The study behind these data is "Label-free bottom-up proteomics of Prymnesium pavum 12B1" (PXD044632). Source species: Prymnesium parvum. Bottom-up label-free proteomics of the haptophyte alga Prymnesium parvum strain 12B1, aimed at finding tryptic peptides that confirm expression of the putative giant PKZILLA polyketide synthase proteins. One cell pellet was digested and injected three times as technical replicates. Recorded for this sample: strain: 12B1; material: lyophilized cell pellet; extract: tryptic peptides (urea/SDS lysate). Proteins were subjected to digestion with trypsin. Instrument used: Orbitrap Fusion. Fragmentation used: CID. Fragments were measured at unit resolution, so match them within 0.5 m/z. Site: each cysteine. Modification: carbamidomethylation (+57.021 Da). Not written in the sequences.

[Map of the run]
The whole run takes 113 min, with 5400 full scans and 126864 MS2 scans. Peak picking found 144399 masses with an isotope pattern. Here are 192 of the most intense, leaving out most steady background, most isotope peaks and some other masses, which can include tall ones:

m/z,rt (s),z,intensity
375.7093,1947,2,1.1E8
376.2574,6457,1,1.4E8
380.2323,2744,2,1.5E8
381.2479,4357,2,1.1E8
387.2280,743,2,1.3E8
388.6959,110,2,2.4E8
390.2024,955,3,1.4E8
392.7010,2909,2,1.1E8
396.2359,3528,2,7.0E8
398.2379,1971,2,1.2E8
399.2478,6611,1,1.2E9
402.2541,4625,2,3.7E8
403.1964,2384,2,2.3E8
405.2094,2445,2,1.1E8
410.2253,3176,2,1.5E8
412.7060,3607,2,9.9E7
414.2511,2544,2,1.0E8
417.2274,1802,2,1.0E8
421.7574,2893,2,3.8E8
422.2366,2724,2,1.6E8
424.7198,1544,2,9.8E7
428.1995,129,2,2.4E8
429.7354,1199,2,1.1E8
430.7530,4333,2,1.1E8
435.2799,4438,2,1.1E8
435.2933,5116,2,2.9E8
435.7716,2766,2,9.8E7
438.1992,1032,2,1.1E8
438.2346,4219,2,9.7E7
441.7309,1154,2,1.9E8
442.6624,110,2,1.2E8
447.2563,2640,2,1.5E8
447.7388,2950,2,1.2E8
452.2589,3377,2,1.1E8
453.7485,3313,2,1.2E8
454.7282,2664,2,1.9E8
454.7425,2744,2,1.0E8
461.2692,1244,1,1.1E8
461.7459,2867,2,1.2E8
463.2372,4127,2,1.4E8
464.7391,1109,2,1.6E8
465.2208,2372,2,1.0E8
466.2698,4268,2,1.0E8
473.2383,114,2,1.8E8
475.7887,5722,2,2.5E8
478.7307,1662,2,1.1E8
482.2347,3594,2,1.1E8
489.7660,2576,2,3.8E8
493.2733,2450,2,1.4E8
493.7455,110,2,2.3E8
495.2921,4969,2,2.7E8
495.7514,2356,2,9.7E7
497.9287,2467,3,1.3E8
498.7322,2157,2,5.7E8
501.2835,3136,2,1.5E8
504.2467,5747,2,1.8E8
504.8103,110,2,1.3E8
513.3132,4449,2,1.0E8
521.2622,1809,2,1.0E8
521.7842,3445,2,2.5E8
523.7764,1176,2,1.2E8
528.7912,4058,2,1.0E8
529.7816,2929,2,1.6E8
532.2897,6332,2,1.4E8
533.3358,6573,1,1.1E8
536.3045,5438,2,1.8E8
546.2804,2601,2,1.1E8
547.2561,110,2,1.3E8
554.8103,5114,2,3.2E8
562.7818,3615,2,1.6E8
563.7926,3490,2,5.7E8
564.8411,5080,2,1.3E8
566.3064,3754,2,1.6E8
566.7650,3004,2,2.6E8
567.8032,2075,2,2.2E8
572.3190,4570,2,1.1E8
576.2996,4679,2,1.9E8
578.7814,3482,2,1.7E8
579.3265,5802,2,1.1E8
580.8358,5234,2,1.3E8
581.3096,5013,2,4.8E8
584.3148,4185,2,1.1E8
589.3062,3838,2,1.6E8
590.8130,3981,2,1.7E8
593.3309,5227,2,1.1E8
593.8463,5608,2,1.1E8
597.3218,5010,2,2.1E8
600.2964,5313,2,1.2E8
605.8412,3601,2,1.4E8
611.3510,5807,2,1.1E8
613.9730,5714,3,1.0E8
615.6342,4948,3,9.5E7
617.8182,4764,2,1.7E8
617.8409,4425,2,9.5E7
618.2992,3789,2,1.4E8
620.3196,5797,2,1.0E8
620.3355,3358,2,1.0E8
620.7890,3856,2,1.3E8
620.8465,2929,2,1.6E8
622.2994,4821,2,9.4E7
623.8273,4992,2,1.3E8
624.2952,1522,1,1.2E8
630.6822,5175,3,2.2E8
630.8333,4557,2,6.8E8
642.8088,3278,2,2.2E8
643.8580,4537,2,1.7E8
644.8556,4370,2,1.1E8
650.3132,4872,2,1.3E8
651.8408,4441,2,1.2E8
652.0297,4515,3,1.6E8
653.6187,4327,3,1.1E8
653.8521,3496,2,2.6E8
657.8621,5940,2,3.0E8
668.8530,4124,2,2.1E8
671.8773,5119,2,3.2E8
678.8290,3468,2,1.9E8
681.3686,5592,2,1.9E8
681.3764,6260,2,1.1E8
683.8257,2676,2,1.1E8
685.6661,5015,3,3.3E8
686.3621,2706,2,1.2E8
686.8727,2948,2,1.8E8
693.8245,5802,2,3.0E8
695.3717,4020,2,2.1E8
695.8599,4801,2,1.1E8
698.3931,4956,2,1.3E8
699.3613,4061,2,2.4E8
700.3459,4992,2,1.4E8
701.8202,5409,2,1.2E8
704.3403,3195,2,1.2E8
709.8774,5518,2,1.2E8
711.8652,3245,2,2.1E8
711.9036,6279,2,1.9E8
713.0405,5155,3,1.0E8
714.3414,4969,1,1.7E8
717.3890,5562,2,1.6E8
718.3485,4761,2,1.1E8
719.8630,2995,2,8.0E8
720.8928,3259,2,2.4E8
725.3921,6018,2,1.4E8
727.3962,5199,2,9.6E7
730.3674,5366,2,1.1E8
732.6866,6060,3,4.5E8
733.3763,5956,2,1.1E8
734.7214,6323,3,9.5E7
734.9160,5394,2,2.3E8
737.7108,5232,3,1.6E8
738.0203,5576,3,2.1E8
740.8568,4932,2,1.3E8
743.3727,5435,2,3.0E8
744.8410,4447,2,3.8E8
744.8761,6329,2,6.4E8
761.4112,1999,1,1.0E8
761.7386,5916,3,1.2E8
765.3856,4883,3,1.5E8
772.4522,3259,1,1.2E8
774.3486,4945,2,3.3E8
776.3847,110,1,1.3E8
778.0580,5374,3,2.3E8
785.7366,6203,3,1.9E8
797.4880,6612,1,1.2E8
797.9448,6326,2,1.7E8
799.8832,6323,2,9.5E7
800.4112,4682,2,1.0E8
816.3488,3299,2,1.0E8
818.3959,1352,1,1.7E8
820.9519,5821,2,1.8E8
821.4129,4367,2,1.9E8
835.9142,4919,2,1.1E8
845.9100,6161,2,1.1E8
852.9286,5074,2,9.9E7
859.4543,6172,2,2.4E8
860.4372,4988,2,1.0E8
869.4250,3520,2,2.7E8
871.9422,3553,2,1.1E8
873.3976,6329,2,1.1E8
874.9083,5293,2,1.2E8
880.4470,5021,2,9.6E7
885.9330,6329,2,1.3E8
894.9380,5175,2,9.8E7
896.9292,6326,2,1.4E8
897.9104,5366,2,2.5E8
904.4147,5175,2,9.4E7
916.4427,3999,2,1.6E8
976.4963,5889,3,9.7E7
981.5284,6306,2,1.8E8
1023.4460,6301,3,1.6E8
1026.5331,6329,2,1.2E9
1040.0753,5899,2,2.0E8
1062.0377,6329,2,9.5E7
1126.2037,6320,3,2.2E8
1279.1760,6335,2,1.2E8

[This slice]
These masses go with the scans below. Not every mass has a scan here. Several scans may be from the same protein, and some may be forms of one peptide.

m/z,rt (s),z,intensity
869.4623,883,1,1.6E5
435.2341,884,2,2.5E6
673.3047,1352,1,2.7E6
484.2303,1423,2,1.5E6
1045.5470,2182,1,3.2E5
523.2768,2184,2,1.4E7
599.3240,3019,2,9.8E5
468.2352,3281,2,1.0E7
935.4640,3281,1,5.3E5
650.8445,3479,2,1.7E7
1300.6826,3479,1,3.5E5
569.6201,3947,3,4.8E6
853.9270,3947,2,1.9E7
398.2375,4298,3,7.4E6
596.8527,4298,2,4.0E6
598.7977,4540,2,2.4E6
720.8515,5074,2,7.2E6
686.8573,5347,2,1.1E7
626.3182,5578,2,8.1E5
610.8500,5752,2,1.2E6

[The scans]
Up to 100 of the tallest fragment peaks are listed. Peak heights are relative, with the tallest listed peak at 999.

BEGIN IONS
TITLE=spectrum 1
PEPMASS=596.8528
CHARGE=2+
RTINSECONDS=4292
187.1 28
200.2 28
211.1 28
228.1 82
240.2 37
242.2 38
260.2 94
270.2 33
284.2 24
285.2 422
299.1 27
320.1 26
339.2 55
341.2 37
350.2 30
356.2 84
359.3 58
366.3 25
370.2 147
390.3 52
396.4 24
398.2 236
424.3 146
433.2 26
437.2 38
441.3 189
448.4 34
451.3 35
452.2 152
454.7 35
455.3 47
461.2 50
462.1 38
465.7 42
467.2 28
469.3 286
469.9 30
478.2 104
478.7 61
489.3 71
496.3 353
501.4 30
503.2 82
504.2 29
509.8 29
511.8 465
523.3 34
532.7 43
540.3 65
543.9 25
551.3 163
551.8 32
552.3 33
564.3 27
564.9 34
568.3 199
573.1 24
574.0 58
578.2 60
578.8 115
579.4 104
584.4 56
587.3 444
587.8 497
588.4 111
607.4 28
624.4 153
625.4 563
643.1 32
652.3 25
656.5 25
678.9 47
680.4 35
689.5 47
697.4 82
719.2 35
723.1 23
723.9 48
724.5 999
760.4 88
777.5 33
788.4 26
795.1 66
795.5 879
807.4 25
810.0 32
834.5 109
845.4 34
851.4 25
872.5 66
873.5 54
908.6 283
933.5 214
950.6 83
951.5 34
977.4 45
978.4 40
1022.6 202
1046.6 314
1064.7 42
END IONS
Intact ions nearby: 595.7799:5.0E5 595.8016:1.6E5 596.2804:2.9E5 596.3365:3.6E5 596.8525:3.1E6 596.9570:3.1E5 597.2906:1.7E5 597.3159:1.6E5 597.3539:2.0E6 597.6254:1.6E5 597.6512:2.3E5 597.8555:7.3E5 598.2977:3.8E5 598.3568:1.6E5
Leading candidate: GINLAVEHVLK
Probability: 99%
Competing matches: none found
Ion assignments:
y6	724.5
y7	795.5
y5	625.4
precursor-18^2	587.8
y9^2	511.8
b3	285.2
y4	496.3
b10	1046.6
b5	469.3
y8	908.6
b4	398.2
b9	933.5
y9	1022.6
b6	568.3
a5	441.3
b6-17	551.3
b5-17	452.2
a4	370.2
b8	834.5
y2	260.2
b7	697.4
y3	359.3
y2-18	242.2
y3-18	341.2
b7-17	680.4
b5-18	451.3
y7-18	777.5
y5-18	607.4

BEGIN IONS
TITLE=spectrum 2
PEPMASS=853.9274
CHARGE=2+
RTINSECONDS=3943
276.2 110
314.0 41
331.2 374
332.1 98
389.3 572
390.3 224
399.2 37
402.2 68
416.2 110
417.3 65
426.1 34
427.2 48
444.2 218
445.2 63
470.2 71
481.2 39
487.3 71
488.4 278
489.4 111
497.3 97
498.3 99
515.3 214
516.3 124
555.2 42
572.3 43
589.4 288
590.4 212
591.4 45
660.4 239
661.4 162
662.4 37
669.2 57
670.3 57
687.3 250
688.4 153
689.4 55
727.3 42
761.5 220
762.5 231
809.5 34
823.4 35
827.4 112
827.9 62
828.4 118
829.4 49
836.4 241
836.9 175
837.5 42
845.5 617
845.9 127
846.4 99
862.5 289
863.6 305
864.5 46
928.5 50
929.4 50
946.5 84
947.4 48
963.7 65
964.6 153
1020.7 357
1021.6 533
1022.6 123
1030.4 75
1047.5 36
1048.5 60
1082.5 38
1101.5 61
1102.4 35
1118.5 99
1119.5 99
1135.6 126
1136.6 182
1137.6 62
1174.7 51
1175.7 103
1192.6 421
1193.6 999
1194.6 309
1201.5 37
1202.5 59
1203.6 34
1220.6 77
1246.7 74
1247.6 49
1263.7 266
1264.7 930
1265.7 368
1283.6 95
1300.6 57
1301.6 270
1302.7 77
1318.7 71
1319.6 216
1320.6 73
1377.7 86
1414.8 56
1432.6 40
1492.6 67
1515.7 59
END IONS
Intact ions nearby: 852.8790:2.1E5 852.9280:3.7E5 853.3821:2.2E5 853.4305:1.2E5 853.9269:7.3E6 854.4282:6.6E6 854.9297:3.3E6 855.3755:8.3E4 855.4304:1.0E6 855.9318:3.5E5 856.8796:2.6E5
Leading candidate: TNDIAGDGTTTATVLTR
Probability: 98%
Competing matches: none found
Ion assignments:
y3	389.3
y12	1192.6
b3	331.2
y10	1020.7
y8	862.5
y5	589.4
y4	488.4
b14-17	1301.6
y13	1263.7
b7	687.3
y6	660.4
y7	761.5
b4	444.2
b5	515.3
y11	1135.6
b9-17	828.4
b9-18	827.4
y4 isotope	489.4
a4	416.2
y2	276.2
y12-17	1175.7
b5-17	498.3
b12	1118.5
b5-18	497.3
y9-17 or b10	946.5
b14-17 isotope	1302.7
b11-17	1030.4
y13-17	1246.7
a5	487.3
b14	1318.7
y9	963.7
b4 isotope	445.2
b12-17	1101.5
b13-17	1202.5
b16-17	1515.7
b7-17	670.3
b14-18	1300.6
b7-18	669.2
b15-17	1414.8
y12-18	1174.7
b10-17	929.4
b10-18	928.5
b9-17 isotope	829.4
y13-17 isotope	1247.6
b4-17	427.2
b6	572.3
b8-17	727.3
b6-17	555.2
b13-18	1201.5
b11	1047.5
b12-17 isotope	1102.4
b13-17 isotope	1203.6

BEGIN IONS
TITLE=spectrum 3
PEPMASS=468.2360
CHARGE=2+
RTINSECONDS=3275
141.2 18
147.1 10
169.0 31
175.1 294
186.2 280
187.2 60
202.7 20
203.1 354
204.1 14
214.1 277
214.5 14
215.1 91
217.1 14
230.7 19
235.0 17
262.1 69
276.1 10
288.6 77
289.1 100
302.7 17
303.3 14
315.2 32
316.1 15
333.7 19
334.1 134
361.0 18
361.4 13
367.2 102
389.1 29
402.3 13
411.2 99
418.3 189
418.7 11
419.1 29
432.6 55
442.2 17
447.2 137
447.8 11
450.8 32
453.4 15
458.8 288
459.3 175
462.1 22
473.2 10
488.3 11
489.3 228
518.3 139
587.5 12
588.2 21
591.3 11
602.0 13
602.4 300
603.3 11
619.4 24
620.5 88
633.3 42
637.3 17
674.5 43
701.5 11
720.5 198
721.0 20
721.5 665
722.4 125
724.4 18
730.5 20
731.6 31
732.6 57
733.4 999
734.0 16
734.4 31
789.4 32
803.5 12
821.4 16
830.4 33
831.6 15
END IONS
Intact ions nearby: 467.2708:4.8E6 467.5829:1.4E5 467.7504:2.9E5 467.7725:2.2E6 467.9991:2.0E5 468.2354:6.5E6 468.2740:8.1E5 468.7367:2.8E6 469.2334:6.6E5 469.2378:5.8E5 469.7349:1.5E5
Leading candidate: AMMLAGVDK
Probability: 99%
Competing matches: none found
Ion assignments:
y7	733.4
b2	203.1
y6	602.4
a2	175.1
y5	489.3
y4	418.3
precursor-18^2	459.3
b5	518.3
b4	447.2
b3	334.1
y7^2	367.2
y2	262.1
y8^2	432.6
b7	674.5
b8	789.4
y6 isotope	603.3

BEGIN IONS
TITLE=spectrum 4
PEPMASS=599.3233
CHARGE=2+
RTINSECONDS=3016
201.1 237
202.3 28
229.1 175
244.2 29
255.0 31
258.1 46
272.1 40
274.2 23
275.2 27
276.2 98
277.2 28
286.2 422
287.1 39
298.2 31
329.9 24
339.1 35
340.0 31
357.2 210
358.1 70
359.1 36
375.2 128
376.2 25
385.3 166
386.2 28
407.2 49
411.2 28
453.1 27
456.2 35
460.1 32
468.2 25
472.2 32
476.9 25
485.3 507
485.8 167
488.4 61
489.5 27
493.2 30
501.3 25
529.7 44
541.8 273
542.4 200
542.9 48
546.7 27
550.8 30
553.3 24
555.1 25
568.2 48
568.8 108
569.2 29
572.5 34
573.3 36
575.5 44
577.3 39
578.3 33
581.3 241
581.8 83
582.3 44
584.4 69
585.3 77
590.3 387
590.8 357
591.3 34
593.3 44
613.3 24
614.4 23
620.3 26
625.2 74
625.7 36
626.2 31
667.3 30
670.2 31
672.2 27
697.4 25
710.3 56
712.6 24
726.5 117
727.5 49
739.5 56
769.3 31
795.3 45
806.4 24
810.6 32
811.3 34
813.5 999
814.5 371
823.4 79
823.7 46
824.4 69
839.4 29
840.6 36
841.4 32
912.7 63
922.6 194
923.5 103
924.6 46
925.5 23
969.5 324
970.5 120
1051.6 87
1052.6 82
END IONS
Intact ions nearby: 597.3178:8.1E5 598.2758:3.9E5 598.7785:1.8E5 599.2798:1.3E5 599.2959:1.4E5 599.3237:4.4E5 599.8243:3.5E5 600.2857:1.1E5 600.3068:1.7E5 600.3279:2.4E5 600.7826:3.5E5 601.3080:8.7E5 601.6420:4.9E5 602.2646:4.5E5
Leading candidate: DLGVSTHIVEK
Probability: 99%
Competing matches: none found
Ion assignments:
y7	813.5
y9^2	485.3
b3	286.2
precursor-18^2	590.3
y7 isotope	814.5
y9	969.5
y10^2	541.8
a2	201.1
a4 or y3-18	357.2
b9	922.6
b2	229.1
b4	385.3
y3	375.2
y9 isotope	970.5
y6	726.5
b9 isotope	923.5
y2	276.2
b10	1051.6
b8	823.4
y4	488.4
b7	710.3
y6 isotope	727.5
b6	573.3
b5	472.2
b4 isotope	386.2
y4 isotope	489.5
y3 isotope	376.2

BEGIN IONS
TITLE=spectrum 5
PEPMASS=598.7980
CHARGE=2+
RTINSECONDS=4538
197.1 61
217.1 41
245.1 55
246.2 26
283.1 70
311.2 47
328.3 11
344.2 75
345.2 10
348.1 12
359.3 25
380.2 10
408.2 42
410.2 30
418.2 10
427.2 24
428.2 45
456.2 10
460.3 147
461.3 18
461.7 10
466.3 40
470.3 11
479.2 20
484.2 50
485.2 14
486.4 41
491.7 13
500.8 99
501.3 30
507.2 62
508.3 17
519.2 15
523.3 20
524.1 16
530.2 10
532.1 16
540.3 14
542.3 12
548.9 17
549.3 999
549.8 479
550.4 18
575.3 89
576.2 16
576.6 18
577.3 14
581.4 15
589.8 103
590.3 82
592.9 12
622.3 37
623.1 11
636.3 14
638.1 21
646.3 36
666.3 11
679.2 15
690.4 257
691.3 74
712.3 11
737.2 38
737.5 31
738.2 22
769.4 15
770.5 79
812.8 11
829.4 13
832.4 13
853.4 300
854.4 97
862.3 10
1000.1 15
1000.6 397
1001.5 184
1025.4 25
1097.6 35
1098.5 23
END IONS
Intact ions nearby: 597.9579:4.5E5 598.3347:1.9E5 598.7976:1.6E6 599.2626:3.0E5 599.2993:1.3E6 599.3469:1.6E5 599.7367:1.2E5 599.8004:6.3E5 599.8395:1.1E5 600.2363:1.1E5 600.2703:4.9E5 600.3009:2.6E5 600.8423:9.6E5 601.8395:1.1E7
Leading candidate: VPFYDDTIAR
Probability: 99%
Competing matches: none found
Ion assignments:
y9^2	549.3
y8	1000.6
y7	853.4
y6	690.4
y8 isotope	1001.5
y4	460.3
precursor-18^2	589.8
y8^2	500.8
y7 isotope	854.4
y5	575.3
b3	344.2
y6 isotope	691.3
b4	507.2
b2	197.1
b6	737.2
b5	622.3
y9	1097.6
y2	246.2
y3	359.3
y7^2	427.2
y9 isotope	1098.5
y4 isotope	461.3
b4 isotope	508.3
y5 isotope	576.2

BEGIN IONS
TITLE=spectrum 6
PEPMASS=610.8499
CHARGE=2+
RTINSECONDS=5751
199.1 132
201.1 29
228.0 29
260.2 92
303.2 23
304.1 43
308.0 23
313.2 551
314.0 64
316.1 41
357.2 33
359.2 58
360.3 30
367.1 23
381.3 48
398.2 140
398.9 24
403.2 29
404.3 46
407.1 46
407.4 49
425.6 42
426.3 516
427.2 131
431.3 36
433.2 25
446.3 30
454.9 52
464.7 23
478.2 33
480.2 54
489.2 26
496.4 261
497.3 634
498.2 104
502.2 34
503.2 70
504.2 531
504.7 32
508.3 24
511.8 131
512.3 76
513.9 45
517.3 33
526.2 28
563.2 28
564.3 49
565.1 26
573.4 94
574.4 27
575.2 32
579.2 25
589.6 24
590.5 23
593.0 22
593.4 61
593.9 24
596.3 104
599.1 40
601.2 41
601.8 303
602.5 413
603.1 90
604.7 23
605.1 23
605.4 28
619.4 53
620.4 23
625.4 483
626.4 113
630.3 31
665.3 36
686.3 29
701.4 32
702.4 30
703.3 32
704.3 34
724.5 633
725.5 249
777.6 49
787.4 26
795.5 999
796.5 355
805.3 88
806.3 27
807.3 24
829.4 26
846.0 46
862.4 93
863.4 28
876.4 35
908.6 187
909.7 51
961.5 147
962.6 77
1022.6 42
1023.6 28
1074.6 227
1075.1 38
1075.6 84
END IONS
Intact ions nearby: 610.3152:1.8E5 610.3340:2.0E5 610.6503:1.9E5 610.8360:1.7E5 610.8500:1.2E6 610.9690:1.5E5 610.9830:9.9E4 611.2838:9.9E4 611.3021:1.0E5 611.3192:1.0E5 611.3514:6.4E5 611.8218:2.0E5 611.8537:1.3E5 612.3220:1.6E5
Compared with scan 1, the neutral mass is about 27.99 Da heavier. The peaks in common include scan 1's y3, y4, y5, y6, y7, y8, y9 and y9^2. Shifted by that mass: that scan's b3 to 313.2, b4 to 426.3, b5 to 497.3, b6 to 596.3, b8 to 862.4.
Leading candidate: [Formyl]-GINLAVEHVLK
Probability: 90%
Competing matches: none found
Ion assignments:
y7	795.5
b5	497.3
y6	724.5
b3	313.2
b4	426.3
y5	625.4
y7 isotope	796.5
precursor-18^2	601.8
y4	496.4
b10	1074.6
y8	908.6
b9	961.5
a4 or y7^2	398.2
b2	199.1
y9^2	511.8
b4 isotope	427.2
y5 isotope	626.4
b5 isotope	498.2
b6	596.3
b8	862.4
y2	260.2
b9 isotope	962.6
y3	359.2
b5-17	480.2
y8 isotope	909.7
y7-18	777.6
y9	1022.6
b8 isotope	863.4
y9 isotope	1023.6

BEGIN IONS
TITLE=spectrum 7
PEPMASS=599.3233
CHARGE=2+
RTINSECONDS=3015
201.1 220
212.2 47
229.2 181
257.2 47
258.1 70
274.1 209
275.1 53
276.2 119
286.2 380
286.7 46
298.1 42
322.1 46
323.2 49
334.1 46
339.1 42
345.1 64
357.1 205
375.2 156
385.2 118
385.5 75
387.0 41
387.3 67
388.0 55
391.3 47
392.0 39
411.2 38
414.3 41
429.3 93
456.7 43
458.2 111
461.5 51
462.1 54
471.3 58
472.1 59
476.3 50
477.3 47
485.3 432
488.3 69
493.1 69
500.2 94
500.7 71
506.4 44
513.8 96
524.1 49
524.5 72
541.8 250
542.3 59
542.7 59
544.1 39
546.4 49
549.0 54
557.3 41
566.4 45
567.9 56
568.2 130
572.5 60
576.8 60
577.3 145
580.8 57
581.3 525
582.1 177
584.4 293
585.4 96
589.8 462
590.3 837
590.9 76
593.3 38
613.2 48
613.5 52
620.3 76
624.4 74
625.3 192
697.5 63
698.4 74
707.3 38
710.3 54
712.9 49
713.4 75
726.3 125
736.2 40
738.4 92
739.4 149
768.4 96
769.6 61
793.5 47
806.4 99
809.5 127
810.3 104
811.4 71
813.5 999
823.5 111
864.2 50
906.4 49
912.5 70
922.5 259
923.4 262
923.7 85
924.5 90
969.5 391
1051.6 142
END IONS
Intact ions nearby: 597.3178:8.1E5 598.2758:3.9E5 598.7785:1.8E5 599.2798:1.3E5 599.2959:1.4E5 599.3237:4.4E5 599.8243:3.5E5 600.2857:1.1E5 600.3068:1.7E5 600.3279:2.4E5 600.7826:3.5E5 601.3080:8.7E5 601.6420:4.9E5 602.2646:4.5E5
Same precursor as scan 4 and at about the same time. Recurring here: that scan's y2, y3, y4, y6, y7, y9, y9^2 and y10^2.
Leading candidate: DLGVSTHIVEK
Probability: 99%
Competing matches: none found
Ion assignments:
y7	813.5
precursor-18^2	590.3
y9^2	485.3
y9	969.5
b3	286.2
b9	922.5
y10^2	541.8
a2	201.1
a4 or y3-18	357.1
y5	625.3
b2	229.2
y3	375.2
b10	1051.6
y6	726.3
y2	276.2
b4	385.2
b8	823.5
y8	912.5
y4	488.3
y4-17	471.3
b7	710.3

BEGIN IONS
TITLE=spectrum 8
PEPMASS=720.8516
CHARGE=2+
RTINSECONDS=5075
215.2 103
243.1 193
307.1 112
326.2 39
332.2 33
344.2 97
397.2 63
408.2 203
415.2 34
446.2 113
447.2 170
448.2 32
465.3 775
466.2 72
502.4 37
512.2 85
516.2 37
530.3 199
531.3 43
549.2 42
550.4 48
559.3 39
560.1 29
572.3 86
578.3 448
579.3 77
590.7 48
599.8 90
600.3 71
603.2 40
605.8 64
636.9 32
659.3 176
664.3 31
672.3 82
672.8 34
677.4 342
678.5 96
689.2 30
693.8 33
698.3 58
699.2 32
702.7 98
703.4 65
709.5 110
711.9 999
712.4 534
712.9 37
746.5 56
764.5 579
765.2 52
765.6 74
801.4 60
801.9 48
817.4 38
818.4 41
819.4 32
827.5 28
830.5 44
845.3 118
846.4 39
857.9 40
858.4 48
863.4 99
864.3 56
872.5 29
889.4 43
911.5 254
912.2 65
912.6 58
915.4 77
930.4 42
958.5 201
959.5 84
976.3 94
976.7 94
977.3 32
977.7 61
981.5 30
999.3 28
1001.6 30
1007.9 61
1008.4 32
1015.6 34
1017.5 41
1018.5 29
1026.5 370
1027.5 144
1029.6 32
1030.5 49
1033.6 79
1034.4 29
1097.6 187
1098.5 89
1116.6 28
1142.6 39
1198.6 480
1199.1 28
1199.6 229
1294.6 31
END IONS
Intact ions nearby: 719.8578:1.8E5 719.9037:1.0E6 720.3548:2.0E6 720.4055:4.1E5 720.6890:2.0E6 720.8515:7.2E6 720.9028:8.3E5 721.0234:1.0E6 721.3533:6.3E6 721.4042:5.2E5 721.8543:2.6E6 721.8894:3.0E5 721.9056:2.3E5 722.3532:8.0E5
Leading candidate: LETADFSVLGTCK
Probability: 99%
Competing matches: none found
Ion assignments:
precursor-18^2	711.9
y4	465.3
y7	764.5
y11	1198.6
y5	578.3
y9	1026.5
y6	677.4
y8	911.5
y3	408.2
b9-18	958.5
b5	530.3
b2	243.1
y10	1097.6
b6-18	659.3
y4-18	447.2
y9 isotope	1027.5
y2	307.1
a2	215.2
b8	863.4
b3	344.2
y6 isotope	678.5
y11^2	599.8
y10 isotope	1098.5
b5-18	512.2
b9-18 isotope	959.5
b10	1033.6
y5 isotope	579.3
y4 isotope	466.2
b4-18	397.2
b8 isotope	864.3
b5 isotope	531.3
b3-18	326.2
a5	502.4
b10-18	1015.6
b4	415.2
y9-18	1008.4
b12	1294.6
b10 isotope	1034.4
b11-18	1116.6

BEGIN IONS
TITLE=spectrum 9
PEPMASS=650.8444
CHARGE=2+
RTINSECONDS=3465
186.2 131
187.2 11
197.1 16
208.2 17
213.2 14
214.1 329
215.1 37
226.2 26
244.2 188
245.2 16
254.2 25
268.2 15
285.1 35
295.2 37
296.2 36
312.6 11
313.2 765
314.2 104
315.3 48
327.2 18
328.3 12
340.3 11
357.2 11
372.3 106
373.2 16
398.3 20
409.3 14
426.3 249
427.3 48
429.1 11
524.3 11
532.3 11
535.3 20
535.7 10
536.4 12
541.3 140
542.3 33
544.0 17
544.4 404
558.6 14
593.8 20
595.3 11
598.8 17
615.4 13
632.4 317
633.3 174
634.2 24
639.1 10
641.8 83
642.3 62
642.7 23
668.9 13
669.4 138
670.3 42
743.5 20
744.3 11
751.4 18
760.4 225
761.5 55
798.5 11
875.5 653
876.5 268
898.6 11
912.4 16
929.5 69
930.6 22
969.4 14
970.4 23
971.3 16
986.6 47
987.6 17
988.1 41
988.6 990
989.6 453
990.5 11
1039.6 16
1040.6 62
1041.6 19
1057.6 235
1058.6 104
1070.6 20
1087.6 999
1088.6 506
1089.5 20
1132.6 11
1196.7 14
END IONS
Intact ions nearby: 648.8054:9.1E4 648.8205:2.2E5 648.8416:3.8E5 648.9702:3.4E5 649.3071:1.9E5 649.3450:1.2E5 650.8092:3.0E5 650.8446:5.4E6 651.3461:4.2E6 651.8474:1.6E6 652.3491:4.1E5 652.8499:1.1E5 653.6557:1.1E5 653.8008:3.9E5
Leading candidate: NVVIDQPYGAPK
Probability: 99%
Competing matches: none found
Ion assignments:
y10	1087.6
y9	988.6
b3	313.2
y8	875.5
y10 isotope	1088.6
y9 isotope	989.6
y10^2	544.4
b2	214.1
y6	632.4
y8 isotope	876.5
b4	426.3
b10	1057.6
y7	760.4
y2	244.2
y6 isotope	633.3
b5	541.3
b6	669.4
a2	186.2
y4	372.3
b10 isotope	1058.6
precursor-18^2	641.8
b8	929.5
b10-17	1040.6
y7 isotope	761.5
y3	315.3
b4 isotope	427.3
b9	986.6
b6 isotope	670.3
b3-18	295.2
a3	285.1
b5 isotope	542.3
y2-18	226.2
b8 isotope	930.6
a4	398.3
y10-17	1070.6
y5	535.3
y7-17	743.5
y11^2	593.8
b10-17 isotope	1041.6
b9 isotope	987.6
y4 isotope	373.2
y7-17 isotope	744.3

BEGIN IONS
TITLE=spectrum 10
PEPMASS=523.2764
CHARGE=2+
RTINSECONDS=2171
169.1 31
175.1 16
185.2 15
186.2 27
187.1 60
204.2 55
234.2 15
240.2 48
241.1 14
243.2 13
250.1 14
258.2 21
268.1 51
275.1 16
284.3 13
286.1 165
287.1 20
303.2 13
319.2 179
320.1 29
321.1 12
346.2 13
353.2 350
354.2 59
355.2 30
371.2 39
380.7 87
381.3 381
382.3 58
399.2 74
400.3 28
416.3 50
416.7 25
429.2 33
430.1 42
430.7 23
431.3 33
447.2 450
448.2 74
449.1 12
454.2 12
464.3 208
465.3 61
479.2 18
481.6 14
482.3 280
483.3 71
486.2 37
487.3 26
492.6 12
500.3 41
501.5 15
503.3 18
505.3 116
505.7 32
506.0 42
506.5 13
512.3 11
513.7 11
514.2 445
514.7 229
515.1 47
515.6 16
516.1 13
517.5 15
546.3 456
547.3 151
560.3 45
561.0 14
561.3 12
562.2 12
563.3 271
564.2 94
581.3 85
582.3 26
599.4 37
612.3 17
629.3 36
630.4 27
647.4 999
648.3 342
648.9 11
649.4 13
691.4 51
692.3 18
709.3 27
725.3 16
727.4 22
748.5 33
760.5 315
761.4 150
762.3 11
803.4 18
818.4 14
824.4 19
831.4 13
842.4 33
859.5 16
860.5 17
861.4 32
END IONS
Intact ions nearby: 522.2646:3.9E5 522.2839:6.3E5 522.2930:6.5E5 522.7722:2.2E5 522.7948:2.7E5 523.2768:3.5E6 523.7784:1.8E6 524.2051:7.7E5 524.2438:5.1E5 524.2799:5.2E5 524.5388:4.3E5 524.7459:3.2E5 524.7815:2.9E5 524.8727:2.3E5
Leading candidate: EGVITVQDGK
Probability: 99%
Competing matches: none found
Ion assignments:
y6	647.4
y5	546.3
y4	447.2
precursor-18^2	514.2
y6 isotope	648.3
y7	760.5
b5-18	482.3
y3	319.2
b3	286.1
y5 isotope	547.3
y7 isotope	761.4
y7^2	380.7
b6-18	581.3
y4 isotope	448.2
b4	399.2
b5-18 isotope	483.3
y2	204.2
b3-18	268.1
b5	500.3
a4	371.2
b6	599.4
y6-18	629.3
y4-18	429.2
b8	842.4
b2-18	169.1
b4 isotope	400.3
b7-18	709.3
y2-18	186.2
b6-18 isotope	582.3
b7	727.4
a3	258.2

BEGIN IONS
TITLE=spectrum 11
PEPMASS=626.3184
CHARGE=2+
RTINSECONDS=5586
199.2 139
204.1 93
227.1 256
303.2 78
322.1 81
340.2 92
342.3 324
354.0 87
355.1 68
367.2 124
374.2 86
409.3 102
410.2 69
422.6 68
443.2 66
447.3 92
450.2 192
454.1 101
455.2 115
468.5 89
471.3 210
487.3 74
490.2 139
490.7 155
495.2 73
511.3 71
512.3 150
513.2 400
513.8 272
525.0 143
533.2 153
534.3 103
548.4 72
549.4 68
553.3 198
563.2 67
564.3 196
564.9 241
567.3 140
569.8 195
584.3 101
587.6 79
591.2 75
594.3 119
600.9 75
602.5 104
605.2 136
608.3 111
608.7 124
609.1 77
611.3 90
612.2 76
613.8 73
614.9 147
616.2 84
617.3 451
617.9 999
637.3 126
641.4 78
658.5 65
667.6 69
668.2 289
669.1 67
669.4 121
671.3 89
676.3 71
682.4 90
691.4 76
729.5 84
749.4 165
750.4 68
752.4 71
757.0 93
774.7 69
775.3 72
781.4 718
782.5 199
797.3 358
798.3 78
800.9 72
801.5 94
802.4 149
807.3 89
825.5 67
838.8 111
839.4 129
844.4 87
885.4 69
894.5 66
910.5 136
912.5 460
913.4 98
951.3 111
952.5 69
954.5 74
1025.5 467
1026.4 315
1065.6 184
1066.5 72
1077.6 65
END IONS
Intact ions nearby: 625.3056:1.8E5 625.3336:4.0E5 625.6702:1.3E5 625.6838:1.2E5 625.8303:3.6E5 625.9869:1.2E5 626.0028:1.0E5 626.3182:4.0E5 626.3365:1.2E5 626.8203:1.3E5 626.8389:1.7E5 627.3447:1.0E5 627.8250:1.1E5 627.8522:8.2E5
Leading candidate: VSNGLLDWYGK
Probability: 99%
Competing matches: none found
Ion assignments:
y6	781.4
precursor-18^2	617.3
y5	668.2
b5	471.3
y6 isotope	782.5
y4	553.3
y9	1065.6
b6-17	567.3
y3	367.2
b6	584.3
y2	204.1
b4-18	340.2
b7-17	682.4
y9 isotope	1066.5
b8	885.4
y5 isotope	669.1
y7	894.5
a10	1077.6

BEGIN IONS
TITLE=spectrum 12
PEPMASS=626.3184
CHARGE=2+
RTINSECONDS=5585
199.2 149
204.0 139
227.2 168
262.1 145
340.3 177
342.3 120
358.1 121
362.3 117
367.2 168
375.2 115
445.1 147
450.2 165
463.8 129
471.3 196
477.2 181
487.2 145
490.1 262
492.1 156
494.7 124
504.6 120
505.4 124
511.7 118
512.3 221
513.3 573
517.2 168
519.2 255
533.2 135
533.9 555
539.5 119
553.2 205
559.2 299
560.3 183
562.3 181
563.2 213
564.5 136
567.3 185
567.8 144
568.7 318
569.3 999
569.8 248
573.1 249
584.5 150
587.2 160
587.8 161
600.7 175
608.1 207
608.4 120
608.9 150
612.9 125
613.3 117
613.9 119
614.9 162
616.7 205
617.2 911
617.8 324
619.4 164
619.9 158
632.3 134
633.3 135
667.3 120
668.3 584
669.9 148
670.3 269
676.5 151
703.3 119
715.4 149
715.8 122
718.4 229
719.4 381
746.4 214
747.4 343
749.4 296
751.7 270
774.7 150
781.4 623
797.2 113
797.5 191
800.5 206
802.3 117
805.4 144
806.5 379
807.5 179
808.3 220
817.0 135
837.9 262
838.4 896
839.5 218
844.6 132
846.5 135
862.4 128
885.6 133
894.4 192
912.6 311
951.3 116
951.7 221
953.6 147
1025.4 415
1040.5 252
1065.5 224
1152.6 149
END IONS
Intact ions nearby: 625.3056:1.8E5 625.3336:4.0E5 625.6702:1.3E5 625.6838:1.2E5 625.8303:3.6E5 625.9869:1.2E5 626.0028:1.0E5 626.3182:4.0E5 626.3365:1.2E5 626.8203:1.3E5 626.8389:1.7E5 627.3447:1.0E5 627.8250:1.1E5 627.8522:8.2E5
The same precursor as scan 11 and at about the same time. The peaks in common include scan 11's b8, y2, y3, y4, y5, y6, y7 and y9.
Leading candidate: VSNGLLDWYGK
Probability: 99%
Competing matches: none found
Ion assignments:
precursor-18^2	617.2
y6	781.4
y5	668.3
y9	1065.5
y4	553.2
b5	471.3
y7	894.4
b4-18	340.3
y3	367.2
b6	584.5
y10	1152.6
y2	204.0
b8	885.6
b4	358.1
y8	951.3

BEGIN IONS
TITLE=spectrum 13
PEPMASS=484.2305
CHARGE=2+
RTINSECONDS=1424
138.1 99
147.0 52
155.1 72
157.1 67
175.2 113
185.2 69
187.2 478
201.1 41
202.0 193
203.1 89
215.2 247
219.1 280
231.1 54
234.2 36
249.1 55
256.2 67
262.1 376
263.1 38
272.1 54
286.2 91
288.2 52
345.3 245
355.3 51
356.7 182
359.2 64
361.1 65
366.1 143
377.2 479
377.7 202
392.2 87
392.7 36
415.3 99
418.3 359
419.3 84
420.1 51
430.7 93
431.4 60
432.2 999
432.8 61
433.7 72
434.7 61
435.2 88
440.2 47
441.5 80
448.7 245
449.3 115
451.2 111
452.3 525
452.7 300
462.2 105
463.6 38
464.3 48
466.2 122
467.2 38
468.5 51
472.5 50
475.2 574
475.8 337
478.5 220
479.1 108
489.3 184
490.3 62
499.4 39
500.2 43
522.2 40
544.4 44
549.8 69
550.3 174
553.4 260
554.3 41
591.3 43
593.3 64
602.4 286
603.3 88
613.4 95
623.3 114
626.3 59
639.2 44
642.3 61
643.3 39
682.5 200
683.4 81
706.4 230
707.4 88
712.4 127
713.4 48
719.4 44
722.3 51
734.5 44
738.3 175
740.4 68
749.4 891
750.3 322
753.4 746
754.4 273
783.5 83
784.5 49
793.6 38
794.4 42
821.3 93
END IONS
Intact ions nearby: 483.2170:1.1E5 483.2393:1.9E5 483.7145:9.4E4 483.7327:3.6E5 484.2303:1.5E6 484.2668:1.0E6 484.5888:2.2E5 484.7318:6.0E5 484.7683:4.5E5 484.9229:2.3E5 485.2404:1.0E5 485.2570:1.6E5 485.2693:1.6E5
Against scan 3, this peptide measures about 31.99 Da heavier. Recurring here: scan 3's y2, y4, y5 and y6. Shifted by that mass: that scan's b3 to 366.1, b5 to 550.3, b7 to 706.4, b8 to 821.3.
Leading candidate: AM[Oxidation]M[Oxidation]LAGVDK
Probability: 99%
Competing matches: none found
Ion assignments:
y7	749.4
precursor-18^2	475.2
y2	262.1
y4	418.3
y7 isotope	750.3
y6	602.4
b2	219.1
b7	706.4
y5	489.3
b5	550.3
b3	366.1
a4	451.2
b8	821.3
y6 isotope	603.3
b7 isotope	707.4
y4 isotope	419.3
y3	361.1
y5 isotope	490.3
y1	147.0
b2-18	201.1

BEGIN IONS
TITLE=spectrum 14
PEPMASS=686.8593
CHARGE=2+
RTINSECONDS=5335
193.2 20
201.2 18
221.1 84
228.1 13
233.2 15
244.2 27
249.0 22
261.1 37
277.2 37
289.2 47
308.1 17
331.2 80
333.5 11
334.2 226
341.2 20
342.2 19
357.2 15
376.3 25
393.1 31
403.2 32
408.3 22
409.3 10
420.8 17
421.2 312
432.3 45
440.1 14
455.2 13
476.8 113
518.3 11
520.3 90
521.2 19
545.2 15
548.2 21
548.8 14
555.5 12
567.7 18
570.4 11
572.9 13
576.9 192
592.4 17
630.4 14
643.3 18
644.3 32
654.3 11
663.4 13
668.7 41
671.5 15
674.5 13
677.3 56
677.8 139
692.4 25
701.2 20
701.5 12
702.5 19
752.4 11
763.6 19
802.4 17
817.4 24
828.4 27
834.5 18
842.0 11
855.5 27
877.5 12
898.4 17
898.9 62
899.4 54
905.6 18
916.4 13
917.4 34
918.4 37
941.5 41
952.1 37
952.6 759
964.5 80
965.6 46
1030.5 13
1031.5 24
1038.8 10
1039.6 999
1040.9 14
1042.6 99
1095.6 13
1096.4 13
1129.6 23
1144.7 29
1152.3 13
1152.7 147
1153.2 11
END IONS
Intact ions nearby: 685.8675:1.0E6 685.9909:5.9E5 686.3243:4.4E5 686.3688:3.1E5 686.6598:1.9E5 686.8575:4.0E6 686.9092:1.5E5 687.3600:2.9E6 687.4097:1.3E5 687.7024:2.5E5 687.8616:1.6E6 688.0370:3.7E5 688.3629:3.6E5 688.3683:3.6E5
Leading candidate: GYISPYFITSPK
Probability: 99%
Competing matches: none found
Ion assignments:
y9	1039.6
y8	952.6
b4	421.2
b3	334.2
y10^2	576.9
y10	1152.7
precursor-18^2	677.8
y8^2	476.8
b9	1042.6
y9^2	520.3
b2	221.1
y3	331.2
y4	432.3
b8	941.5
b4-18	403.2
y2	244.2
y7	855.5
b7	828.4
y6	692.4
b10	1129.6

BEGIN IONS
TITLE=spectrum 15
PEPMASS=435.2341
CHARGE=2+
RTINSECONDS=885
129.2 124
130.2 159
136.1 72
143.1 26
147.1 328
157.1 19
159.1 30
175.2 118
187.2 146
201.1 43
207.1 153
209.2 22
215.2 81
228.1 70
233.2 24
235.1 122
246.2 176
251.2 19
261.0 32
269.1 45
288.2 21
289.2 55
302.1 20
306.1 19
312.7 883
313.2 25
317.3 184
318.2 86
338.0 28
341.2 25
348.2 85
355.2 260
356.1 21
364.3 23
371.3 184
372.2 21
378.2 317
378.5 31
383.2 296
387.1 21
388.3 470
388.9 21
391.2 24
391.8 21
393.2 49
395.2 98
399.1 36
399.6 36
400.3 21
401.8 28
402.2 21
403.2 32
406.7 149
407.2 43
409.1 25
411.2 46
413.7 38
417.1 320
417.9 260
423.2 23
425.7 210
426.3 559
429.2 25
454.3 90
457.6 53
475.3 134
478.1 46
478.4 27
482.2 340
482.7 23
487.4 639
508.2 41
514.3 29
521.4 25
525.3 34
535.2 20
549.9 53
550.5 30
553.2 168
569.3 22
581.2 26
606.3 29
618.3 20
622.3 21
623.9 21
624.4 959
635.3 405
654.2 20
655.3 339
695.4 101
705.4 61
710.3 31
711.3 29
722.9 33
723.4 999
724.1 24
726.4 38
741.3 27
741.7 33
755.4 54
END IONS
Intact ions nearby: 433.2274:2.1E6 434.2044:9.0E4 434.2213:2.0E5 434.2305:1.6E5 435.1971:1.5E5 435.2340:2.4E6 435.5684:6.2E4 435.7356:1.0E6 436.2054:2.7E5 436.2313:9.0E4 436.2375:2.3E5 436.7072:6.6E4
Leading candidate: GGMHVAAVK
Probability: 99%
Competing matches: none found
Ion assignments:
b8	723.4
y6	624.4
y6^2 or b7^2	312.7
y5	487.4
precursor-18^2	426.3
y4	388.3
b5	482.2
y1	147.1
y7^2	378.2
b4	383.2
a4	355.2
y4-17	371.3
y3	317.3
y2	246.2
b6	553.2
y1-17	130.2
y8^2	406.7
y1-18	129.2
a8	695.4
a5	454.3
b8-18	705.4
y7	755.4
b7-18	606.3
y4-17 isotope	372.2

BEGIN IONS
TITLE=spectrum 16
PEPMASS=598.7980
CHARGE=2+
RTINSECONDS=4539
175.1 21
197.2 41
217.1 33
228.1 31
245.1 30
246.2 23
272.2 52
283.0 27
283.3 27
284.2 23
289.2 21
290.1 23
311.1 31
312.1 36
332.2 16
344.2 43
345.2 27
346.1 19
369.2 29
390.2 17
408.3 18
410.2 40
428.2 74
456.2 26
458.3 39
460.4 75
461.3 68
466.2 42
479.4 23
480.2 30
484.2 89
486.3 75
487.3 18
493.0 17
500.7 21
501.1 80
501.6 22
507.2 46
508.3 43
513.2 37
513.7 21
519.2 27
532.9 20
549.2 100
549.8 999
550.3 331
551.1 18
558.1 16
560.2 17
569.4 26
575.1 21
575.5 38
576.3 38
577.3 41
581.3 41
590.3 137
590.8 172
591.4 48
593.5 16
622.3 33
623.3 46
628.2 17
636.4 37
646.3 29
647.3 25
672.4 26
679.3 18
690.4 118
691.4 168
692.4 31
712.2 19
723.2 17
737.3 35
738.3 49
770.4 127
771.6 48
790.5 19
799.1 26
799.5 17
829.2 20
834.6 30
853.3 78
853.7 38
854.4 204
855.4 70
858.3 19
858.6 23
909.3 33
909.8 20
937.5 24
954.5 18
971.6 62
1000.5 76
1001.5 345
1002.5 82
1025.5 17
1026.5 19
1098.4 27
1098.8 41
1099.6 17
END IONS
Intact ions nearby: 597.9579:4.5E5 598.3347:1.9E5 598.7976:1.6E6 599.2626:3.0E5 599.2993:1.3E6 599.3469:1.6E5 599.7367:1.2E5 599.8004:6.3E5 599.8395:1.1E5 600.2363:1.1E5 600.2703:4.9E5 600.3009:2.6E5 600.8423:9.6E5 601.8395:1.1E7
Same precursor as scan 5 and at about the same time. Shared peaks include scan 5's b5, b6, y4, y6, y7, y8, y8^2 and y9^2.
Leading candidate: VPFYDDTIAR
Probability: 90%
Competing matches: none found
Ion assignments:
y6	690.4
y9^2	549.2
y8^2	501.1
y7	853.3
y8	1000.5
y4	460.4
b4	507.2
b3	344.2
b2	197.2
b6	737.3
b5	622.3
y6-18	672.4
y1	175.1

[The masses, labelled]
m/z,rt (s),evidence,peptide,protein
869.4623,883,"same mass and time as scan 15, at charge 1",GGMHVAAVK,Uncharacterized protein (A0AB34JW33)
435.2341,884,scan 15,GGMHVAAVK,Uncharacterized protein (A0AB34JW33)
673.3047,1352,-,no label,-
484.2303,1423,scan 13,AM[Oxidation]M[Oxidation]LAGVDK,Uncharacterized protein (A0AB34JW33)
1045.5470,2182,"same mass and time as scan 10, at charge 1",EGVITVQDGK,Uncharacterized protein (A0AB34JW33)
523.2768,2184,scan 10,EGVITVQDGK,Uncharacterized protein (A0AB34JW33)
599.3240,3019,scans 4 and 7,DLGVSTHIVEK,RGS domain-containing protein (A0AB34ILD9)
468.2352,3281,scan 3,AMMLAGVDK,Uncharacterized protein (A0AB34JW33)
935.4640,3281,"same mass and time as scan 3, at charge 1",AMMLAGVDK,Uncharacterized protein (A0AB34JW33)
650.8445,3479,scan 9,NVVIDQPYGAPK,Uncharacterized protein (A0AB34JW33)
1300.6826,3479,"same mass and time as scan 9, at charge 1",NVVIDQPYGAPK,Uncharacterized protein (A0AB34JW33)
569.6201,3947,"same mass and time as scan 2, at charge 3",TNDIAGDGTTTATVLTR,Uncharacterized protein (A0AB34JW33)
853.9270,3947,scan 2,TNDIAGDGTTTATVLTR,Uncharacterized protein (A0AB34JW33)
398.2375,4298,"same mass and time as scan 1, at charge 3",GINLAVEHVLK,Uncharacterized protein (A0AB34JW33)
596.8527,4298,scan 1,GINLAVEHVLK,Uncharacterized protein (A0AB34JW33)
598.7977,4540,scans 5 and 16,VPFYDDTIAR,Uncharacterized protein (A0AB34K402)
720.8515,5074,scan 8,LETADFSVLGTCK,Uncharacterized protein (A0AB34JW33)
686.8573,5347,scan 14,GYISPYFITSPK,Uncharacterized protein (A0AB34JW33)
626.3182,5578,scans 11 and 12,VSNGLLDWYGK,RGS domain-containing protein (A0AB34ILD9)
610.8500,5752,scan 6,[Formyl]-GINLAVEHVLK,Uncharacterized protein (A0AB34JW33)

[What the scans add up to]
- Scans 1, 2, 3, 6, 8, 9, 10, 13, 14 and 15: 8 peptides of Uncharacterized protein (AB1Y20_020733, A0AB34JW33). These scans cover residues 36-44, 59-70, 103-119, 141-151, 194-203, 220-231, 291-299 and 331-343 of its 572 residues.
- Scans 4, 7, 11 and 12: 2 peptides of RGS domain-containing protein (AB1Y20_011006, A0AB34ILD9). These scans cover residues 180-190 and 294-304 of its 385 residues.